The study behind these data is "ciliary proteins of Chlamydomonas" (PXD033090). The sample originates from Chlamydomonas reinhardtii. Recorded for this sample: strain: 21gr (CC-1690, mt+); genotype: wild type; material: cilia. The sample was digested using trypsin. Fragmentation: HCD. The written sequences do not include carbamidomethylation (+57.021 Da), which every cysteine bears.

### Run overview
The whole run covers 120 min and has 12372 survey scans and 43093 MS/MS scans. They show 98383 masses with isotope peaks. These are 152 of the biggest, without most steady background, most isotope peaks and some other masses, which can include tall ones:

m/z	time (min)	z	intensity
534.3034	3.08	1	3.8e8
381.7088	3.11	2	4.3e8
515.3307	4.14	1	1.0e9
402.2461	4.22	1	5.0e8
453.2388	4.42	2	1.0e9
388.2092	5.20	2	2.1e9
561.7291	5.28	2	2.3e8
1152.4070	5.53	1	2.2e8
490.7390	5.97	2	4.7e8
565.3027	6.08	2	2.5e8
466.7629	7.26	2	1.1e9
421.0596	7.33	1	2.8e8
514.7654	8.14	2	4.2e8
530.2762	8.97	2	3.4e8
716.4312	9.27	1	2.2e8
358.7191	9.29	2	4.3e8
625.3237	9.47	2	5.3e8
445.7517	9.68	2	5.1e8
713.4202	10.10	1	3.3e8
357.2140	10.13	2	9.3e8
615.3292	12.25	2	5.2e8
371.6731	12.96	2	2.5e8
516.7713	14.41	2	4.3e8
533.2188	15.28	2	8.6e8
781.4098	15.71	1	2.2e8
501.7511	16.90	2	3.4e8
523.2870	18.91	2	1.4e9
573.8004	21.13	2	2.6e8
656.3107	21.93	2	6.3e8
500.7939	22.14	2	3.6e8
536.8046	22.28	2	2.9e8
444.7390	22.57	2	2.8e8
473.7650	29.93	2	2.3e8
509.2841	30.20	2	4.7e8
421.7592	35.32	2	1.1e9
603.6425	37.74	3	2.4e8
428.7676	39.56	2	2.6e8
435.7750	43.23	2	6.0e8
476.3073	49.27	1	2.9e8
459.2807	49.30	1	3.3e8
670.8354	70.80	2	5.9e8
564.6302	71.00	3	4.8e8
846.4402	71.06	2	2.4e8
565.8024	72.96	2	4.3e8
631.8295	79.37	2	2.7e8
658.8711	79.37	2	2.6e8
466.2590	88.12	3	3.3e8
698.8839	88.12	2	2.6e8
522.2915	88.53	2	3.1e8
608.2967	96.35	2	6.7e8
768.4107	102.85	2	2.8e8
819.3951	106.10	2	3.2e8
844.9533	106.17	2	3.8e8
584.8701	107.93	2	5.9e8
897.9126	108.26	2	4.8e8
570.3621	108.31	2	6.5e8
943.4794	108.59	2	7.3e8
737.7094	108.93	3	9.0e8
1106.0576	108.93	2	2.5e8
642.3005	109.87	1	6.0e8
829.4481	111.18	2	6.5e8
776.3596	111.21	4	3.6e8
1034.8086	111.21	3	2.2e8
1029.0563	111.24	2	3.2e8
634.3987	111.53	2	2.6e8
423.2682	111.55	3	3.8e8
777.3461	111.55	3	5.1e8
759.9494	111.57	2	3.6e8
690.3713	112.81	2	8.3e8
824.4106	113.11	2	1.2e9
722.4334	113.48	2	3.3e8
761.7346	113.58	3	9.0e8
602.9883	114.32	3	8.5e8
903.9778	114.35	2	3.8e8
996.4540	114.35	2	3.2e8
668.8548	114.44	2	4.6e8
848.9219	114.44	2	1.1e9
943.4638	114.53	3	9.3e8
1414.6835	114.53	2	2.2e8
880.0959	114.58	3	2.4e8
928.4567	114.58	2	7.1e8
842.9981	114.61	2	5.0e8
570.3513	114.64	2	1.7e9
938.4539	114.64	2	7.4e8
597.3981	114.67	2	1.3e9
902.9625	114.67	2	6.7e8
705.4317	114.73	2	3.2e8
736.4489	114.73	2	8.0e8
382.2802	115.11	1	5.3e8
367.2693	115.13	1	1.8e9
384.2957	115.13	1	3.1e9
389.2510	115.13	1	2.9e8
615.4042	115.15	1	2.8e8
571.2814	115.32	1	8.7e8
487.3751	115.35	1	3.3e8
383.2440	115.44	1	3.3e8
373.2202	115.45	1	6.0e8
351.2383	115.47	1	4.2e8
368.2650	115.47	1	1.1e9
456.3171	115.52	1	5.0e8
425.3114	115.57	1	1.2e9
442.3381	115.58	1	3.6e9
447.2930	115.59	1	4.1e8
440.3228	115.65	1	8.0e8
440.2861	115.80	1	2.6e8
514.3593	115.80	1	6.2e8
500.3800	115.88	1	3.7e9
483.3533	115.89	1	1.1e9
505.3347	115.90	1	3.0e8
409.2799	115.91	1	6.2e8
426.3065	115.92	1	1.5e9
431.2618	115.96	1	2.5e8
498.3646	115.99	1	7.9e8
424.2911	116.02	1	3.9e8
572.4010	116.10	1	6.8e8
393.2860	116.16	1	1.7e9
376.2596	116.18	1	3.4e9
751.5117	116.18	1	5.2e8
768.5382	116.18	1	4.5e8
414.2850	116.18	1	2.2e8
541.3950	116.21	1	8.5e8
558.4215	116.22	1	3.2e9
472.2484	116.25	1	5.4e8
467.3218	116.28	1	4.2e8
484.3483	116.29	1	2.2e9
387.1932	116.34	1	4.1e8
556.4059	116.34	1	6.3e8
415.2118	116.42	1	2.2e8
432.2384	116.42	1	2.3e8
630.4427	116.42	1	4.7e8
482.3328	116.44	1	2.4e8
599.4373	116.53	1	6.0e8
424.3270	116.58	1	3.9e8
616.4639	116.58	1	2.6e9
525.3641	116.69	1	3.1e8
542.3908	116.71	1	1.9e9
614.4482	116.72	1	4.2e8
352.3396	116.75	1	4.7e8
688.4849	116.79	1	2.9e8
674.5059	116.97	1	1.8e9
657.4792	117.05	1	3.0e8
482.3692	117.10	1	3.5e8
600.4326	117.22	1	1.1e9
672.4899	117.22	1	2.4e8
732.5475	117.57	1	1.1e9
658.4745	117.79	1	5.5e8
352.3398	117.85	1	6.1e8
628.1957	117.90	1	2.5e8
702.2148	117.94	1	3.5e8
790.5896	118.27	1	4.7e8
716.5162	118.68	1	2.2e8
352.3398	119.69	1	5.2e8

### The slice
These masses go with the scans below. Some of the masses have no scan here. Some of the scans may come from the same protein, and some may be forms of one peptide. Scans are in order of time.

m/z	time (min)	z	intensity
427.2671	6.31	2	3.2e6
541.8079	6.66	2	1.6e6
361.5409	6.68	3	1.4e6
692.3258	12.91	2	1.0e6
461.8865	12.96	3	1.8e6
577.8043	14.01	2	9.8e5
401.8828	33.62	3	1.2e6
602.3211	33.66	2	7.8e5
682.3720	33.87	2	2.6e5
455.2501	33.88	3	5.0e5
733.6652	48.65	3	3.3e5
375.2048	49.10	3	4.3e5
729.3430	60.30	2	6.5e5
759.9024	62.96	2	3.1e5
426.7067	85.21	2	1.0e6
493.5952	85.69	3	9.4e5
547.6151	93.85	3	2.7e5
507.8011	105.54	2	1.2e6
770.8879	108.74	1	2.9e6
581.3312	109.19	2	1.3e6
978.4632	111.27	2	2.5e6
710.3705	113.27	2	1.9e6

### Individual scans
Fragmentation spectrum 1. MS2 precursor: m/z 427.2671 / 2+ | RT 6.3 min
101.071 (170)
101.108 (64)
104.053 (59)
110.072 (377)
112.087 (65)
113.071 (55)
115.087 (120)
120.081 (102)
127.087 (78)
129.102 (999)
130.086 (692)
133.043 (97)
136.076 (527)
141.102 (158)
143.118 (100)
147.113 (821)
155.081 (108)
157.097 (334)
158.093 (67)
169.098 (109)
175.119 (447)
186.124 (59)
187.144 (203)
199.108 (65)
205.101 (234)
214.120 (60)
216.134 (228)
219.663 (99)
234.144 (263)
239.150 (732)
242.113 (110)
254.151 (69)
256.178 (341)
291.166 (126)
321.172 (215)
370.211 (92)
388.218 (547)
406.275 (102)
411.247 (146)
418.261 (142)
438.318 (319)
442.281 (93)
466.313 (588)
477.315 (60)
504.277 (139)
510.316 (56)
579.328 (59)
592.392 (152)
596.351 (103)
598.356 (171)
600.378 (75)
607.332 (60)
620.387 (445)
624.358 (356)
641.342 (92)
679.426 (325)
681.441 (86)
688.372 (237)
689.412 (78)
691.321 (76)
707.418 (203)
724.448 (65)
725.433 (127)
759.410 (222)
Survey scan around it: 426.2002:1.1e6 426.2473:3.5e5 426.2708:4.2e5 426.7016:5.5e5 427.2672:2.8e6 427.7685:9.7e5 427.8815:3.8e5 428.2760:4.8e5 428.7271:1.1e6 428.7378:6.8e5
Peaks accounted for: 147.113: y1 | 234.144: y2 | 291.166: y3 | 388.218: y4 | 598.356: y6 | 256.178: b2 | 466.313: b4 | 620.387: b6 | 707.418: b7 | 129.102: y1-H2O | 130.086: y1-NH3 | 216.134: y2-H2O | 370.211: y4-H2O | 239.150: b2-NH3 | 689.412: b7-H2O | 438.318: a4 | 592.392: a6 | 679.426: a7 | 418.261: precursor-H2O 2+ | 127.087: internal PG-CO | 155.081: internal PG | 242.113: internal PGS | 101.108: imm K | 112.087: imm R-NH3
Suggested sequence: VRPLPGSK
Confidence: secure, 99%
Source protein: Cytoplasmic dynein 2 heavy chain 1 (DHC1B, Q9SMH5)

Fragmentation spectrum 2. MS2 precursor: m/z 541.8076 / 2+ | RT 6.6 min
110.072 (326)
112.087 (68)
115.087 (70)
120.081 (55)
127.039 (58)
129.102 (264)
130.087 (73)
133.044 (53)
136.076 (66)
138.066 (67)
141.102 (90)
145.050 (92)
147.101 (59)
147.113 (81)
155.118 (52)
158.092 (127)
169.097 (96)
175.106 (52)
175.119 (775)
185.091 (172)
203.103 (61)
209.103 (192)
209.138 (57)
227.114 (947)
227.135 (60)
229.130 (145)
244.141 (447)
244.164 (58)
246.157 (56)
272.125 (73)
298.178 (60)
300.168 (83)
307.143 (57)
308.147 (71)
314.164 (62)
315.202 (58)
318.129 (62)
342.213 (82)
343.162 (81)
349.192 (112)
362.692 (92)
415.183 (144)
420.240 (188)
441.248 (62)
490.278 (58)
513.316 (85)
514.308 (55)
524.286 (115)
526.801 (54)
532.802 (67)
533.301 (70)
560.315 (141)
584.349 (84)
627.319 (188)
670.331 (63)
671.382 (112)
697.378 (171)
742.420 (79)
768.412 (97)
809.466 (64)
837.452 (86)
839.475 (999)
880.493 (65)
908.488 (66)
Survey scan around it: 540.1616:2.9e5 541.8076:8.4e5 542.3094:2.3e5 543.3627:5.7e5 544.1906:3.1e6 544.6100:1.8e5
Peaks accounted for: 175.119: y1 | 246.157: y2 | 513.316: y5 | 584.349: y6 | 671.382: y7 | 742.420: y8 | 839.475: y9 | 420.240: y9 2+ | 244.141: b2 | 627.319: b7 | 314.164: b7 2+ | 362.692: b8 2+ | 837.452: b9 | 908.488: b10 | 158.092: y1-NH3 | 229.130: y2-NH3 | 342.213: y3-NH3 | 227.114: b2-NH3 | 809.466: a9 | 532.802: precursor-H2O 2+ | 533.301: precursor-NH3 2+ | 141.102: internal PA-CO | 169.097: internal PA | 112.087: imm R-NH3
Suggested sequence: SRPASAGPIAR
Confidence: secure, 99%
Source protein: Uncharacterized protein (CHLRE_01g049300v5, A0A2K3E7X6)

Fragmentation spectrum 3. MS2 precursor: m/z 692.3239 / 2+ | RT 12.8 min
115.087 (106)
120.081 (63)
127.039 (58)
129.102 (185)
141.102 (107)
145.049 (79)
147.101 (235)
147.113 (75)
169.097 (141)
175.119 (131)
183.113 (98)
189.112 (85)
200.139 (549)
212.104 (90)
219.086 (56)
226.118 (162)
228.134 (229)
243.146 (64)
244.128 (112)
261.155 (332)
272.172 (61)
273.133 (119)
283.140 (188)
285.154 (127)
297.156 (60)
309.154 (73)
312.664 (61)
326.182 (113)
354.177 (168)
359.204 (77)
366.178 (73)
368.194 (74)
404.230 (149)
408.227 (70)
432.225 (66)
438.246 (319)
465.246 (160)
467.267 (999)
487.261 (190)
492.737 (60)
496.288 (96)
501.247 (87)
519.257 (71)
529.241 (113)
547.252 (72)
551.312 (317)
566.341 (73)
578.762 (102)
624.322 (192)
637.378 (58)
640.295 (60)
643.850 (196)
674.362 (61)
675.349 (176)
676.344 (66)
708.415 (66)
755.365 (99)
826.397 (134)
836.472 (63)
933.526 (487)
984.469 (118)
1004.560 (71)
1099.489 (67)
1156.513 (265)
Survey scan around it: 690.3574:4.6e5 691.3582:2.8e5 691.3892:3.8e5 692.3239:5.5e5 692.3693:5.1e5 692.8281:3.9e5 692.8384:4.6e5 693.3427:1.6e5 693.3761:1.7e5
Peaks accounted for: 175.119: y1 | 272.172: y2 | 359.204: y3 | 487.261: y5 | 624.322: y6 | 755.365: y7 | 826.397: y8 | 984.469: y10 | 492.737: y10 2+ | 1099.489: y11 | 1156.513: y12 | 578.762: y12 2+ | 228.134: b2 | 285.154: b3 | 200.139: a2
Suggested sequence: NLGDGTAMHGASPR
Confidence: secure, 99%
Source protein: Heterokaryon incompatibility domain-containing protein (CHLRE_08g358564v5, A0A2K3DGA6)

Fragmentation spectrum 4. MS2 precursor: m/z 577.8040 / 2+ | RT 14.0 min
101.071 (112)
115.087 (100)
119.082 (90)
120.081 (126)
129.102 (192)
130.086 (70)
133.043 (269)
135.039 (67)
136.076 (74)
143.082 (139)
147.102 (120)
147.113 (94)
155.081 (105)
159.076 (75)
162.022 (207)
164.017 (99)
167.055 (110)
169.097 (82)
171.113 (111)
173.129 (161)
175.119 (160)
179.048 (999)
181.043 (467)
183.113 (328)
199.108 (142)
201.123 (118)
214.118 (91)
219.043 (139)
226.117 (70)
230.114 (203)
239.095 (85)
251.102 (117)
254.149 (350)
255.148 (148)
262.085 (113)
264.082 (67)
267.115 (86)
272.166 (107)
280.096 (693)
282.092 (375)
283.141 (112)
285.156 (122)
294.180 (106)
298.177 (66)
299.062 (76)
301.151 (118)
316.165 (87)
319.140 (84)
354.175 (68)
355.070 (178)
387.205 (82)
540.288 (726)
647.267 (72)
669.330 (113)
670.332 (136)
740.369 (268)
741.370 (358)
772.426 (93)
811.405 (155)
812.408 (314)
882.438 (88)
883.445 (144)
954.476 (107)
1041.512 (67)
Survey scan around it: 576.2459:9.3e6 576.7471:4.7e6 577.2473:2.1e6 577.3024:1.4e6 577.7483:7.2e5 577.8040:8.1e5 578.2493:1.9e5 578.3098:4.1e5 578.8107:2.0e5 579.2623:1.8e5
Peaks accounted for: 175.119: y1 | 540.288: y5 | 669.330: y6 | 740.369: y7 | 811.405: y8 | 201.123: b2 | 882.438: b10 | 255.148: y2-NH3 | 183.113: b2-H2O | 254.149: b3-H2O | 173.129: a2 | 214.118: internal AAA | 230.114: internal SAA | 285.156: internal AAAA | 301.151: internal SAAA | 670.332: y6 M+1 | 741.370: y7 M+1 | 812.408: y8 M+1 | 883.445: b10 M+1
Suggested sequence: LSAAAAEPGNPR picked at isotope +1
Confidence: secure, 99%
Source protein: Uncharacterized protein (CHLRE_01g049300v5, A0A2K3E7X6)

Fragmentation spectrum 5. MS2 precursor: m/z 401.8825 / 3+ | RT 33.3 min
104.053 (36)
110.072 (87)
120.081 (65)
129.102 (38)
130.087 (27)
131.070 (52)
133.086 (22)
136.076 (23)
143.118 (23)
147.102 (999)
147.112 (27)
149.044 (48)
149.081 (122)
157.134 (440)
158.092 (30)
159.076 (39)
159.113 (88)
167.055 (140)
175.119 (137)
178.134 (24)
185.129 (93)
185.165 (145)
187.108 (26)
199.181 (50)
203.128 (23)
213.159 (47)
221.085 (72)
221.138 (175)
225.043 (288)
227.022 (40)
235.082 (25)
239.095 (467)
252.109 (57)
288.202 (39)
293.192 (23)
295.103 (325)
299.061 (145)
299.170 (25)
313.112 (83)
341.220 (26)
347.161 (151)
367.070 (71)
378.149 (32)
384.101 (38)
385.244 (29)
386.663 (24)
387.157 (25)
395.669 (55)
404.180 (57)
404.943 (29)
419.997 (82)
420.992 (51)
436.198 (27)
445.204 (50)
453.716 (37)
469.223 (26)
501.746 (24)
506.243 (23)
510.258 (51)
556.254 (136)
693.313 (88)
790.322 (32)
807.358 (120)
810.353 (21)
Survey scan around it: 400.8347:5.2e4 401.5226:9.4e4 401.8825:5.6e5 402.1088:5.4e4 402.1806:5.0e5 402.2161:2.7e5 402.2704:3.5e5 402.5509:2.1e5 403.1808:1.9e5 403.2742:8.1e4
Peaks accounted for: 175.119: y1 | 469.223: y3 | 556.254: y4 | 693.313: y5 | 347.161: y5 2+ | 807.358: y6 | 404.180: y6 2+ | 453.716: y7 2+ | 510.258: y8 2+ | 185.129: b2 | 158.092: y1-NH3 | 790.322: y6-NH3 | 395.669: y6-NH3 2+ | 445.204: y7-NH3 2+ | 501.746: y8-NH3 2+ | 157.134: a2 | 104.053: imm M | 110.072: imm H | 136.076: imm Y
Suggested sequence: ALLVNHSYMR
Confidence: secure, 99%
Source protein: Heterokaryon incompatibility domain-containing protein (CHLRE_08g358564v5, A0A2K3DGA6)

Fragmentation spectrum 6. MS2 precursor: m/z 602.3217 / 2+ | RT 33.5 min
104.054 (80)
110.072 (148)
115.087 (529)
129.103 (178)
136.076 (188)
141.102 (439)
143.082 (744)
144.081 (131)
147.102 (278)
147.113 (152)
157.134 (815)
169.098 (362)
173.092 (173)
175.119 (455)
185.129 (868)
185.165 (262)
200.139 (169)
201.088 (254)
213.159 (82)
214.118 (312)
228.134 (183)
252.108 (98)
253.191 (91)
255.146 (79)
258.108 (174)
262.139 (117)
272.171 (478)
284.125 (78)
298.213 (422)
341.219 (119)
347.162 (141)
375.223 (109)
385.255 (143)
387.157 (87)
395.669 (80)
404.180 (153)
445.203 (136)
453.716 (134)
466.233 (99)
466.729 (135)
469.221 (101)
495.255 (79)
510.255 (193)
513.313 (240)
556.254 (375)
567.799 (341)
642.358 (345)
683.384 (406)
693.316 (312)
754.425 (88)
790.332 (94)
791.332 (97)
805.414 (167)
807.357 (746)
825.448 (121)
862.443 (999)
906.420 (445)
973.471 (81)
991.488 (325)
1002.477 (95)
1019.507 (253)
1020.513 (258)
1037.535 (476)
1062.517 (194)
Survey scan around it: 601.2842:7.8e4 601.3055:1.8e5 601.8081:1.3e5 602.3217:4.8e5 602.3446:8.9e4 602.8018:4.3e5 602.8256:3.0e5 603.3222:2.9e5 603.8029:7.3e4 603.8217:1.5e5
Same neutral mass as scan 5, at another charge and at about the same time. Shared peaks include that scan's y3, y4, y5, y5 2+, y6, y6 2+, y7 2+ and y8 2+.
Peaks accounted for: 175.119: y1 | 469.221: y3 | 556.254: y4 | 693.316: y5 | 347.162: y5 2+ | 807.357: y6 | 404.180: y6 2+ | 906.420: y7 | 453.716: y7 2+ | 1019.507: y8 | 510.255: y8 2+ | 185.129: b2 | 298.213: b3 | 790.332: y6-NH3 | 395.669: y6-NH3 2+ | 445.203: y7-NH3 2+ | 1002.477: y8-NH3 | 157.134: a2 | 104.054: imm M | 110.072: imm H | 136.076: imm Y | 1020.513: y8 M+1
Suggested sequence: ALLVNHSYMR
Confidence: secure, 99%
Source protein: Heterokaryon incompatibility domain-containing protein (CHLRE_08g358564v5, A0A2K3DGA6)
Likely also present: AAAEGYEQLPR (2+), giving 143.082: b2 | 214.118: b3 | 272.171: y2 | 385.255: y3 | 513.313: y4 | 642.358: y5 | 862.443: y7 | 991.488: y8 | 1062.517: y9

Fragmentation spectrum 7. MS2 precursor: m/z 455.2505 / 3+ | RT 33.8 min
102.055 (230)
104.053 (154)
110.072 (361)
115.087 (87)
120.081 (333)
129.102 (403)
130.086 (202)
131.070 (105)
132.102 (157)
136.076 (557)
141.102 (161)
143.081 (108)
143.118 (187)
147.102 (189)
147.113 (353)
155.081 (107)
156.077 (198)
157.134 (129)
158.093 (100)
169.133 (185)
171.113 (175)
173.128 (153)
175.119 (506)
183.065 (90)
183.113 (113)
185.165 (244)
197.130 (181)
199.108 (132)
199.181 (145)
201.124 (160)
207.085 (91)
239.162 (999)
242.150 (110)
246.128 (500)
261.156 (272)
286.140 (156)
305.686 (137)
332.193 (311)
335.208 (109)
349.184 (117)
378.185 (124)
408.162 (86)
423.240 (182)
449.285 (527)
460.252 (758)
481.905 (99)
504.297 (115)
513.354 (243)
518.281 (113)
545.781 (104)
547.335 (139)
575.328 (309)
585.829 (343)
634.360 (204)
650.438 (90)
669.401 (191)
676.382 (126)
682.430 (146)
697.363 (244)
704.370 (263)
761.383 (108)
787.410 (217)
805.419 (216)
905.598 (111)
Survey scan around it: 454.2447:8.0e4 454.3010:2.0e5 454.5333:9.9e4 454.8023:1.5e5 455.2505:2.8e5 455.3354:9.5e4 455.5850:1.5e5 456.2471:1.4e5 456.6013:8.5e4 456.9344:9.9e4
Peaks accounted for: 147.113: y1 | 261.156: y3 | 332.193: y4 | 460.252: y6 | 504.297: b4 | 575.328: b5 | 704.370: b6 | 805.419: b7 | 129.102: y1-H2O | 130.086: y1-NH3 | 787.410: b7-H2O | 547.335: a5 | 676.382: a6 | 102.055: imm E | 120.081: imm F
Suggested sequence: RLFSAETVGAAGGK
Confidence: secure, 99%
Source protein: Cytoplasmic dynein 2 heavy chain 1 (DHC1B, Q9SMH5)

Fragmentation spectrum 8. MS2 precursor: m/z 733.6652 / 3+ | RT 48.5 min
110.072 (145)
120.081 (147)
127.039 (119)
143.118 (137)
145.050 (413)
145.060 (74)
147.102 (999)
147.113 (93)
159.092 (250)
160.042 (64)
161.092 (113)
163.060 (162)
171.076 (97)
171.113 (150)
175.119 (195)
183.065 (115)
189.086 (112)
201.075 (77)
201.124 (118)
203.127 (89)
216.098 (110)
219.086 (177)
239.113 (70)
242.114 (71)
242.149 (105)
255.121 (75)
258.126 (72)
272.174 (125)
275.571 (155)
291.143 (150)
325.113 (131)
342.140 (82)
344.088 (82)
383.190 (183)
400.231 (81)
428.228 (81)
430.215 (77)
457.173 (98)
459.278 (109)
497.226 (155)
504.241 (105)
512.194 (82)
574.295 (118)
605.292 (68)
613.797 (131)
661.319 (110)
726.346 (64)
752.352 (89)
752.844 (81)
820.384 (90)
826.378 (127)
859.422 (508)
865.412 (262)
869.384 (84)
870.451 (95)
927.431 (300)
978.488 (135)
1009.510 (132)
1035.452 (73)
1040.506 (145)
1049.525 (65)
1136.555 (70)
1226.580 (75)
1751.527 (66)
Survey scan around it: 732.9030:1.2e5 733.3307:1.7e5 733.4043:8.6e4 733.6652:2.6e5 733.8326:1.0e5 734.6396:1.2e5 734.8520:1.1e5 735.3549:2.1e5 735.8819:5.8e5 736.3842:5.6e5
Peaks accounted for: 175.119: y1 | 272.174: y2 | 859.422: y9 | 430.215: y9 2+ | 752.352: y15 2+ | 869.384: y17 2+ | 189.086: b2 | 978.488: y10-H2O | 171.076: b2-H2O | 161.092: a2 | 242.114: internal PGS | 110.072: imm H | 120.081: imm F
Suggested sequence: TSSQGSFSFGDTHPGSSTSAPR picked at isotope +1
Confidence: probable, 90%
Source protein: Uncharacterized protein (CHLRE_01g049300v5, A0A2K3E7X6)

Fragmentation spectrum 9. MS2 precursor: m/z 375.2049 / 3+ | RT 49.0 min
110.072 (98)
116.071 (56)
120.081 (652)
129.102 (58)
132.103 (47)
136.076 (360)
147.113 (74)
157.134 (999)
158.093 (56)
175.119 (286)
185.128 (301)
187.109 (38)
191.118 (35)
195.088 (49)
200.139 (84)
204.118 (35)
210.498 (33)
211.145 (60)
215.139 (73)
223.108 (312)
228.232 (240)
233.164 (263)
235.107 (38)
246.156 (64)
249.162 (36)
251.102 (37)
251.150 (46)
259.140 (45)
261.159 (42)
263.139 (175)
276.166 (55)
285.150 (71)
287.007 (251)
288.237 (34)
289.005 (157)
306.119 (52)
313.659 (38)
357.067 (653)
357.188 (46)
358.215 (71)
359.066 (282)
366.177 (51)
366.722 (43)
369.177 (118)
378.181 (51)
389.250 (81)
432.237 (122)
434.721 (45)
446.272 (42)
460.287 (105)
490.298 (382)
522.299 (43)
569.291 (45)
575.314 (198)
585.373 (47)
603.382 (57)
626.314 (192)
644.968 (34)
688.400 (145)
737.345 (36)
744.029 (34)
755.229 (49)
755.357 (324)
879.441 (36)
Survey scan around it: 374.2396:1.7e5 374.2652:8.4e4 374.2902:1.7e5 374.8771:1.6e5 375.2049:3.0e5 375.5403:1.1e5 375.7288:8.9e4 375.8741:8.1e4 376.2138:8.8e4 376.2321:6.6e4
Peaks accounted for: 175.119: y1 | 246.156: y2 | 432.237: y3 | 569.291: y4 | 285.150: y4 2+ | 626.314: y5 | 313.659: y5 2+ | 755.357: y6 | 378.181: y6 2+ | 434.721: y7 2+ | 185.128: b2 | 158.093: y1-NH3 | 737.345: y6-H2O | 369.177: y6-H2O 2+ | 157.134: a2 | 110.072: imm H
Suggested sequence: ALAIEGHWAR
Confidence: secure, 99%
Source protein: Cytoplasmic dynein 2 heavy chain 1 (DHC1B, Q9SMH5)

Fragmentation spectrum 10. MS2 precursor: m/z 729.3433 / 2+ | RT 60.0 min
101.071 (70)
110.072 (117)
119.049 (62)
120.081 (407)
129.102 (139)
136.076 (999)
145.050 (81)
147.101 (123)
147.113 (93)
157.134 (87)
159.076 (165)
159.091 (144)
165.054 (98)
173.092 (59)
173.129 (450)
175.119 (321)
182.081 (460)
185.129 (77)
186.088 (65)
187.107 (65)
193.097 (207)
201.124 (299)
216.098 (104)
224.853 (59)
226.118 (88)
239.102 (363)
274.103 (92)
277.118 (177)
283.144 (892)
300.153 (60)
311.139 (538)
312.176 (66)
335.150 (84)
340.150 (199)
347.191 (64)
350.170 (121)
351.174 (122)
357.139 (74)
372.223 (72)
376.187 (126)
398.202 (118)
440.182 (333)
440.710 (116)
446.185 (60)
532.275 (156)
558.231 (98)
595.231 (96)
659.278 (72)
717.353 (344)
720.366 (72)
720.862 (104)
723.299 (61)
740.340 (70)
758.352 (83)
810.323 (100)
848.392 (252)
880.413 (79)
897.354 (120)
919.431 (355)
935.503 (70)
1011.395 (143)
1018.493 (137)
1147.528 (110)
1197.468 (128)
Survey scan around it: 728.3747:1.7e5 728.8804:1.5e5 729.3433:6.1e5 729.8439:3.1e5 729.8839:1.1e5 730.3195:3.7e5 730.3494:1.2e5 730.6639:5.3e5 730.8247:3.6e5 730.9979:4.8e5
Peaks accounted for: 147.113: y1 | 347.191: y3 | 532.275: y5 | 717.353: y7 | 848.392: y8 | 919.431: y9 | 1018.493: y10 | 311.139: b2 | 440.182: b3 | 129.102: y1-H2O | 283.144: a2 | 186.088: internal GQ | 277.118: internal FE | 300.153: internal EVA | 376.187: internal FEV | 101.071: imm Q | 120.081: imm F | 136.076: imm Y
Suggested sequence: YFEVAMGQGQAEK
Confidence: secure, 99%
Source protein: Cytoplasmic dynein 2 heavy chain 1 (DHC1B, Q9SMH5)

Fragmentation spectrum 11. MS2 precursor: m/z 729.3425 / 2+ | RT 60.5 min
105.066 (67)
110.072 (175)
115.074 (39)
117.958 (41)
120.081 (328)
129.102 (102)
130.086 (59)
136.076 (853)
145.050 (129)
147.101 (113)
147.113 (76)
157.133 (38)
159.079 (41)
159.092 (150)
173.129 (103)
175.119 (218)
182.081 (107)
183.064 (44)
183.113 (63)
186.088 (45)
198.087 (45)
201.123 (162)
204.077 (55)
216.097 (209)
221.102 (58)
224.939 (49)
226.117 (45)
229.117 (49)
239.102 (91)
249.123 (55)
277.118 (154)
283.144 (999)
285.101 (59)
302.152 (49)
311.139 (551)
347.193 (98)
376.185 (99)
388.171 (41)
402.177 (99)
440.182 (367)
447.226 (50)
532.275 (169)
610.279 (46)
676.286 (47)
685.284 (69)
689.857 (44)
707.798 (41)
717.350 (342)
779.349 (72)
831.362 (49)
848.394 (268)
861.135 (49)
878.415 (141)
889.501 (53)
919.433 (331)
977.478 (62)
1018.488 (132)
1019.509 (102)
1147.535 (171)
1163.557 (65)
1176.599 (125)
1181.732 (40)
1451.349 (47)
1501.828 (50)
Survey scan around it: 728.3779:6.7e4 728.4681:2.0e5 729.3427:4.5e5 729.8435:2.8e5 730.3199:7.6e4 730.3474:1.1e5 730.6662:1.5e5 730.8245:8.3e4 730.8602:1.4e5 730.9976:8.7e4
Same precursor as scan 10. The peaks in common include scan 10's b3, y1, y3, y5, y7, y8, y9 and y10.
Peaks accounted for: 147.113: y1 | 347.193: y3 | 532.275: y5 | 717.350: y7 | 848.394: y8 | 919.433: y9 | 1018.488: y10 | 1147.535: y11 | 311.139: b2 | 440.182: b3 | 610.279: b5 | 129.102: y1-H2O | 130.086: y1-NH3 | 831.362: y8-NH3 | 283.144: a2 | 186.088: internal GQ | 201.123: internal EV-CO | 229.117: internal EV | 249.123: internal FE-CO | 277.118: internal FE | 302.152: internal VAM | 376.185: internal FEV | 447.226: internal FEVA | 120.081: imm F | 136.076: imm Y
Suggested sequence: YFEVAMGQGQAEK
Confidence: secure, 99%
Source protein: Cytoplasmic dynein 2 heavy chain 1 (DHC1B, Q9SMH5)

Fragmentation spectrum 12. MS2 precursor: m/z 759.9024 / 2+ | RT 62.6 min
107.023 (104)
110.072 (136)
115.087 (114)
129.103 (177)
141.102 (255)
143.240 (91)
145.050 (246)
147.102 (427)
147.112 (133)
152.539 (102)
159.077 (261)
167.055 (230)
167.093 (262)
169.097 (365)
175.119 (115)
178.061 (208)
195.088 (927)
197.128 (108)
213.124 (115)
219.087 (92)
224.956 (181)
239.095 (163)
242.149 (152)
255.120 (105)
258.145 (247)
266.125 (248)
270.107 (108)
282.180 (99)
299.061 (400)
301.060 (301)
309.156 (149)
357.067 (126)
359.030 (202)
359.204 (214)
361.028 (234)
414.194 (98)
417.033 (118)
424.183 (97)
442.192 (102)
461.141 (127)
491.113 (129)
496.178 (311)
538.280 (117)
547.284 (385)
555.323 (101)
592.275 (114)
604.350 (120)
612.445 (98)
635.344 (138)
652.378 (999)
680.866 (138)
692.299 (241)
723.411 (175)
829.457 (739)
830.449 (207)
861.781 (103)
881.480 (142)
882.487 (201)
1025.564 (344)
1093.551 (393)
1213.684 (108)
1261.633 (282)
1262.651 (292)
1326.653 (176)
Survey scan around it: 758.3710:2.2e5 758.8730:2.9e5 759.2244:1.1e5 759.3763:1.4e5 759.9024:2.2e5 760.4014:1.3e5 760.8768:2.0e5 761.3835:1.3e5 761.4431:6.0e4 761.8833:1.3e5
Peaks accounted for: 175.119: y1 | 359.204: y3 | 555.323: y5 | 652.378: y6 | 723.411: y7 | 881.480: y9 | 1093.551: y11 | 547.284: y11 2+ | 1261.633: y13 | 680.866: y14 2+ | 159.077: b2 | 258.145: b3 | 635.344: y6-NH3 | 538.280: y11-H2O 2+ | 1326.653: b15-H2O | 270.107: internal PDG | 442.192: internal PDGTA
Suggested sequence: SAVPAPDGTAPPVPSR
Confidence: secure, 99%
Source protein: Uncharacterized protein (CHLRE_01g049300v5, A0A2K3E7X6)

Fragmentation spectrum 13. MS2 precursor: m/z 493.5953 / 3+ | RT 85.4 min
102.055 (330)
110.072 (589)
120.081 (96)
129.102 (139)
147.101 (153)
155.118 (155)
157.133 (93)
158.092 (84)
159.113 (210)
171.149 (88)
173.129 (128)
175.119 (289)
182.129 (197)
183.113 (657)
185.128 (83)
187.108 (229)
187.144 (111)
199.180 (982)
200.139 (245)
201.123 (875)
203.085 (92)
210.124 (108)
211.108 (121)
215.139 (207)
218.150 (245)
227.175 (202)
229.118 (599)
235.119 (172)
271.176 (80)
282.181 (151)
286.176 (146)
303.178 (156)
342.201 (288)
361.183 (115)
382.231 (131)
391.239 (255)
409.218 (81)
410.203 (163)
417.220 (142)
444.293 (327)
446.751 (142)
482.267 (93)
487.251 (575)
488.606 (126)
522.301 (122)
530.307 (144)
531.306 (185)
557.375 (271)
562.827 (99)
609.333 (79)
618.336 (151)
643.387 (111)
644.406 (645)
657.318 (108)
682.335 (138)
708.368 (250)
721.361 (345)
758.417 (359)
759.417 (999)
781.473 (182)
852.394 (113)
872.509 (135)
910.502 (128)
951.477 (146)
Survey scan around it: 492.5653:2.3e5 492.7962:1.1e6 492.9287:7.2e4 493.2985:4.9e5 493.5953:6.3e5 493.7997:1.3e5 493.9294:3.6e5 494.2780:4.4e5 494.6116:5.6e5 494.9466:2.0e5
Peaks accounted for: 218.150: y2 | 487.251: y5 | 721.361: y7 | 361.183: y7 2+ | 852.394: y8 | 951.477: y9 | 229.118: b2 | 342.201: b3 | 758.417: b7 | 129.102: y1-H2O | 200.139: y2-H2O | 235.119: y5-H2O 2+ | 211.108: b2-H2O | 201.123: a2 | 286.176: internal SVV | 102.055: imm E | 110.072: imm H
Suggested sequence: VELSVVMPHPGDAK
Confidence: secure, 99%
Source protein: Heterokaryon incompatibility domain-containing protein (CHLRE_08g358564v5, A0A2K3DGA6)
Likely also present: LIDLINAGR (2+), giving 175.119: y1 | 227.175: b2 | 303.178: y3 | 417.220: y4 | 530.307: y5 | 643.387: y6

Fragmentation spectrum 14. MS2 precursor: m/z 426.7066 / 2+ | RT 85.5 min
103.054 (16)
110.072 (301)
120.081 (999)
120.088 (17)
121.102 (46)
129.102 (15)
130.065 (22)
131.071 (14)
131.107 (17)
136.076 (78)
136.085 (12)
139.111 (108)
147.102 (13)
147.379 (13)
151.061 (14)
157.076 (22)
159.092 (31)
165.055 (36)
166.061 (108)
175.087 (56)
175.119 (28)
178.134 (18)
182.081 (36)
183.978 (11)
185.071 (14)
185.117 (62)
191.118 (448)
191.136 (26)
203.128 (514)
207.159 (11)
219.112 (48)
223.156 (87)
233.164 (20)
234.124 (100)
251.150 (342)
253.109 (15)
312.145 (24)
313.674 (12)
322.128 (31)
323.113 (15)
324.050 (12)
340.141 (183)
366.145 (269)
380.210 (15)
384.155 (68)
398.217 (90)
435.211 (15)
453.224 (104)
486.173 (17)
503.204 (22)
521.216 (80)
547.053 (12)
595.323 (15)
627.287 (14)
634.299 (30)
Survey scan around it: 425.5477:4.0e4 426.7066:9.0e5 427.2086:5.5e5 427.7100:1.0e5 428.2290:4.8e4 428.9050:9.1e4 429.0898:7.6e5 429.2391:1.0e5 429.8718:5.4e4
Peaks accounted for: none made
Suggested sequence: no peptide assigned

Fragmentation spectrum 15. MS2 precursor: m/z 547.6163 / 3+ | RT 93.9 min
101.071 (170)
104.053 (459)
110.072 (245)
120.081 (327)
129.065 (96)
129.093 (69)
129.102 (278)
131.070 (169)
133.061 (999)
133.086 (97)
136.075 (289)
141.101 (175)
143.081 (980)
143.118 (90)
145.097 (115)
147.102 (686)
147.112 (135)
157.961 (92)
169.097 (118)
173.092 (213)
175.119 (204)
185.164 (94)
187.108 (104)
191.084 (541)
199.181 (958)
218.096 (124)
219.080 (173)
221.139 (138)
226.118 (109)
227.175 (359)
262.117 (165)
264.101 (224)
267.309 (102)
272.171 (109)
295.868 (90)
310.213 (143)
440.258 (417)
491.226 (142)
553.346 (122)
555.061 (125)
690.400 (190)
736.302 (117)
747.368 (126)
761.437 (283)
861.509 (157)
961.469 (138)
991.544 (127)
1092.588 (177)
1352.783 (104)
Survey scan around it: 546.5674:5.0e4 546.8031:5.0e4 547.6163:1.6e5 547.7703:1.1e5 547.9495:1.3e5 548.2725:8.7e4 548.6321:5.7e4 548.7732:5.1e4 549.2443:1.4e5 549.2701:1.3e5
Peaks accounted for: 175.119: y1 | 272.171: y2 | 440.258: y4 | 553.346: y5 | 690.400: y6 | 761.437: y7 | 991.544: y9 | 1092.588: y10 | 219.080: b2 | 191.084: a2 | 104.053: imm M | 110.072: imm H
Suggested sequence: SMSATATMVAHLPAPR
Confidence: secure, 99%
Source protein: Uncharacterized protein (CHLRE_01g049300v5, A0A2K3E7X6)

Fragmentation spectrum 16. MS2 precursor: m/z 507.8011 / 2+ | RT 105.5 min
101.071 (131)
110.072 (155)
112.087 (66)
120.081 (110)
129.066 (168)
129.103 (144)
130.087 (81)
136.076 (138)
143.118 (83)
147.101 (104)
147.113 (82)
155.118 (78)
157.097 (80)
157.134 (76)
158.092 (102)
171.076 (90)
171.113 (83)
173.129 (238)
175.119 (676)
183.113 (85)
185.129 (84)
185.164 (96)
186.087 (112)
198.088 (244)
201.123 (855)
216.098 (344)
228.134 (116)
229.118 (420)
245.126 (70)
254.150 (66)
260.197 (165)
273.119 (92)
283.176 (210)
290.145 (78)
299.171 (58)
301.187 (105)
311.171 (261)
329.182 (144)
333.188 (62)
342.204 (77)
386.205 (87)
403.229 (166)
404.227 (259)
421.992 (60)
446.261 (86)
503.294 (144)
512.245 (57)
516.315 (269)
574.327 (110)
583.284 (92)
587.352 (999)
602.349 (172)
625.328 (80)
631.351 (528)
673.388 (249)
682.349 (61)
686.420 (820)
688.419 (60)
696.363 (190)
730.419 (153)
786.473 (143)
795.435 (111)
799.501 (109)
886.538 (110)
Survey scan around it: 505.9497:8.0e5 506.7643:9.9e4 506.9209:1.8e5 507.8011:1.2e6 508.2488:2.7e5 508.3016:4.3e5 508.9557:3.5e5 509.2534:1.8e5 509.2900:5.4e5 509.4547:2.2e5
Peaks accounted for: 175.119: y1 | 290.145: y2 | 403.229: y3 | 516.315: y4 | 587.352: y5 | 686.420: y6 | 799.501: y7 | 886.538: y8 | 129.066: b2 | 216.098: b3 | 329.182: b4 | 158.092: y1-NH3 | 273.119: y2-NH3 | 386.205: y3-NH3 | 198.088: b3-H2O | 311.171: b4-H2O | 101.071: a2 | 301.187: a4 | 143.118: internal VA-CO | 157.134: internal AL-CO | 171.113: internal VA | 173.129: internal SL-CO | 183.113: internal SL-H2O | 185.129: internal AL | 201.123: internal SL | 229.118: internal ID | 342.204: internal LID | 112.087: imm R-NH3
Suggested sequence: GASLVALIDR
Confidence: secure, 99%
Source protein: Cytoplasmic dynein 2 heavy chain 1 (DHC1B, Q9SMH5)

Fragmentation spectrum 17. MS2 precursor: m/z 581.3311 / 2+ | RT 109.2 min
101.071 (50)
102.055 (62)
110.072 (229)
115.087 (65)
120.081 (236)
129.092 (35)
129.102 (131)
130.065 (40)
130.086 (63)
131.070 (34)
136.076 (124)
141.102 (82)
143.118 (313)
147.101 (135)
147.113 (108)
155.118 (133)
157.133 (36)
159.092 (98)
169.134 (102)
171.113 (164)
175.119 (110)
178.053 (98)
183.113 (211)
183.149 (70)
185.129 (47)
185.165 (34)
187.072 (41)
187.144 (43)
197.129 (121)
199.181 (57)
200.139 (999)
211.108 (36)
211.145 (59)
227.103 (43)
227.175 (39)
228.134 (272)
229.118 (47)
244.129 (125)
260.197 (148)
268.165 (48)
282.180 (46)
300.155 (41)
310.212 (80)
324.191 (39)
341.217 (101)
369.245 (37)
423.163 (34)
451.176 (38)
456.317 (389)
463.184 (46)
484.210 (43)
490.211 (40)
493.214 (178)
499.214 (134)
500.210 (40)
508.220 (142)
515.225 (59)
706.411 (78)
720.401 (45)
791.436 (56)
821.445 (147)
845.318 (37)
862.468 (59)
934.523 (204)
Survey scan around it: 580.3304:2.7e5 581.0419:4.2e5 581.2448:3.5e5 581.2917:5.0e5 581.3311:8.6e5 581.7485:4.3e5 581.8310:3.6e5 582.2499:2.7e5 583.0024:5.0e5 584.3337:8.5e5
Peaks accounted for: 147.113: y1 | 260.197: y2 | 456.317: y4 | 706.411: y6 | 821.445: y7 | 934.523: y8 | 228.134: b2 | 341.217: b3 | 129.102: y1-H2O | 130.086: y1-NH3 | 211.108: b2-NH3 | 324.191: b3-NH3 | 200.139: a2 | 310.212: internal PVL | 463.184: internal DSYP | 136.076: imm Y
Suggested sequence: NLLDSYPVLK
Confidence: secure, 99%
Source protein: Uncharacterized protein (CHLRE_16g688550v5, A8JBA7)

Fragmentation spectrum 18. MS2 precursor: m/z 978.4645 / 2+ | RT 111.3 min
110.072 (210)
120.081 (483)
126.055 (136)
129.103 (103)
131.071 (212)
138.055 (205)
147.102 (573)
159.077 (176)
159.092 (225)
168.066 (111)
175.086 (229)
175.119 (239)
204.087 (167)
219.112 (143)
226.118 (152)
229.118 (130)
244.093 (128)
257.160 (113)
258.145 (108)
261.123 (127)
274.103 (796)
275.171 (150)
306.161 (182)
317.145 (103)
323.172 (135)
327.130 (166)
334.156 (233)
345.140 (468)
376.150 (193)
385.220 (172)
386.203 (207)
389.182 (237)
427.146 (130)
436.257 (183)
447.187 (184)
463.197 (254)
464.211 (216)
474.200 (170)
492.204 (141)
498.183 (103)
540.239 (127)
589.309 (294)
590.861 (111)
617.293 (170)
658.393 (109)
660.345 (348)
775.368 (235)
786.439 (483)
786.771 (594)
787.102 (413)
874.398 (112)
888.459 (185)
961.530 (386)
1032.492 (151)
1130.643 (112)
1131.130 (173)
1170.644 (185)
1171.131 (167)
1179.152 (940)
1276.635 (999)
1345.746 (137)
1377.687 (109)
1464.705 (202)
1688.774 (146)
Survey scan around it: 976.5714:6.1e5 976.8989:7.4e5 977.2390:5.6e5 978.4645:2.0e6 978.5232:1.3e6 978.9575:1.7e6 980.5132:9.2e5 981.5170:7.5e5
Peaks accounted for: 275.171: y2 | 589.309: y4 | 660.345: y5 | 775.368: y6 | 888.459: y7 | 1276.635: y10 | 1377.687: y11 | 1464.705: y12 | 159.077: b2 | 274.103: b3 | 345.140: b4 | 492.204: b5 | 129.103: y1-H2O | 257.160: y2-H2O | 258.145: y2-NH3 | 385.220: y3-H2O | 386.203: y3-NH3 | 327.130: b4-H2O | 474.200: b5-H2O | 317.145: a4 | 464.211: a5 | 244.093: internal GDA | 389.182: internal PYQ | 617.293: internal PYQLD | 120.081: imm F | 159.092: imm W
Suggested sequence: TGDAFSTPYQLDAWQQK
Confidence: secure, 99%
Source protein: Heterokaryon incompatibility domain-containing protein (CHLRE_08g358564v5, A0A2K3DGA6)

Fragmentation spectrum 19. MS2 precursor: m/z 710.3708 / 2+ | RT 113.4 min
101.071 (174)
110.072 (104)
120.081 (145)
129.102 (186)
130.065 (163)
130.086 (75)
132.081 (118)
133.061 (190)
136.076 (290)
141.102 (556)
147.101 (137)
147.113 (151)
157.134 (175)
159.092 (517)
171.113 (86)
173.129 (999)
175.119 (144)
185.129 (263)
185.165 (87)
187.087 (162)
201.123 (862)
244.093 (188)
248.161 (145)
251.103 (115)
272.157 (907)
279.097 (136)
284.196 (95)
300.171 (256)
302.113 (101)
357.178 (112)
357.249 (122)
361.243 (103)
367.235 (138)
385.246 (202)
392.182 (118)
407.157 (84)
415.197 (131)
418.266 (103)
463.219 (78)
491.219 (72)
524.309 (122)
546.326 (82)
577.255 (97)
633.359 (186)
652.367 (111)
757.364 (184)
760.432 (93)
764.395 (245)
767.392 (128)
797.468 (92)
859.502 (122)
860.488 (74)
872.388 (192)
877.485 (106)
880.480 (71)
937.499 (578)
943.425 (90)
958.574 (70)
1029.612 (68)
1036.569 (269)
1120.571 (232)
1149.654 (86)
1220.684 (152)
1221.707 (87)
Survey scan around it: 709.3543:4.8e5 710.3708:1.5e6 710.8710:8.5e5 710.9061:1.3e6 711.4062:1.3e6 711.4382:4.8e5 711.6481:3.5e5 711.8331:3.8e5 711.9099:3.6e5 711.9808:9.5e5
Peaks accounted for: 147.113: y1 | 418.266: y4 | 546.326: y6 | 633.359: y7 | 764.395: y8 | 877.485: y9 | 1120.571: y11 | 300.171: b2 | 415.197: b3 | 129.102: y1-H2O | 130.086: y1-NH3 | 101.071: imm Q | 159.092: imm W
Suggested sequence: LWDQLMSGASALK
Confidence: secure, 99%
Source protein: Cytoplasmic dynein 2 heavy chain 1 (DHC1B, Q9SMH5)

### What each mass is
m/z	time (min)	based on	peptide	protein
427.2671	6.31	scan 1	VRPLPGSK	DHC1B
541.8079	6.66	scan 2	SRPASAGPIAR	Uncharacterized protein (A0A2K3E7X6)
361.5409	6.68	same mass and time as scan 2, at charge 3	SRPASAGPIAR	Uncharacterized protein (A0A2K3E7X6)
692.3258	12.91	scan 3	NLGDGTAMHGASPR	Heterokaryon incompatibility domain-containing protein (A0A2K3DGA6)
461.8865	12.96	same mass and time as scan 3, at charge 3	NLGDGTAMHGASPR	Heterokaryon incompatibility domain-containing protein (A0A2K3DGA6)
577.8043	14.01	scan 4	LSAAAAEPGNPR picked at isotope +1	Uncharacterized protein (A0A2K3E7X6)
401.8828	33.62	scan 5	ALLVNHSYMR	Heterokaryon incompatibility domain-containing protein (A0A2K3DGA6)
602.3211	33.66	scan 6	ALLVNHSYMR	Heterokaryon incompatibility domain-containing protein (A0A2K3DGA6)
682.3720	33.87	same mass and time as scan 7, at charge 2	RLFSAETVGAAGGK	DHC1B
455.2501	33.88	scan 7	RLFSAETVGAAGGK	DHC1B
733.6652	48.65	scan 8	TSSQGSFSFGDTHPGSSTSAPR picked at isotope +1	Uncharacterized protein (A0A2K3E7X6)
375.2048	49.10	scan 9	ALAIEGHWAR	DHC1B
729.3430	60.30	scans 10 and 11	YFEVAMGQGQAEK	DHC1B
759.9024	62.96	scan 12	SAVPAPDGTAPPVPSR	Uncharacterized protein (A0A2K3E7X6)
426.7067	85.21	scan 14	unlabelled	-
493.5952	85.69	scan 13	VELSVVMPHPGDAK	Heterokaryon incompatibility domain-containing protein (A0A2K3DGA6)
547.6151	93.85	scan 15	SMSATATMVAHLPAPR	Uncharacterized protein (A0A2K3E7X6)
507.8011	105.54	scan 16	GASLVALIDR	DHC1B
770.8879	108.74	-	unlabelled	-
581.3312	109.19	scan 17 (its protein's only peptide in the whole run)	NLLDSYPVLK	Uncharacterized protein (A8JBA7) (rests on one peptide)
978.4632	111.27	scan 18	TGDAFSTPYQLDAWQQK	Heterokaryon incompatibility domain-containing protein (A0A2K3DGA6)
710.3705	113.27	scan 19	LWDQLMSGASALK	DHC1B

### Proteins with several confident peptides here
- Scans 1, 7, 9, 10, 11, 16 and 19: 6 peptides of Cytoplasmic dynein 2 heavy chain 1 (DHC1B, Q9SMH5). These scans cover residues 3763-3775, 3958-3979, 4057-4069, 4099-4108 and 4164-4173 of its 4334 residues.
- Scans 2, 4, 8, 12 and 15: 5 peptides of Uncharacterized protein (CHLRE_01g049300v5, A0A2K3E7X6). These scans cover residues 15-48, 491-506, 641-656 and 774-784 of its 834 residues.
- Scans 3, 5, 6, 13 and 18: 4 peptides of Heterokaryon incompatibility domain-containing protein (CHLRE_08g358564v5, A0A2K3DGA6). These scans cover residues 19-35, 200-209, 420-433 and 511-524 of its 878 residues.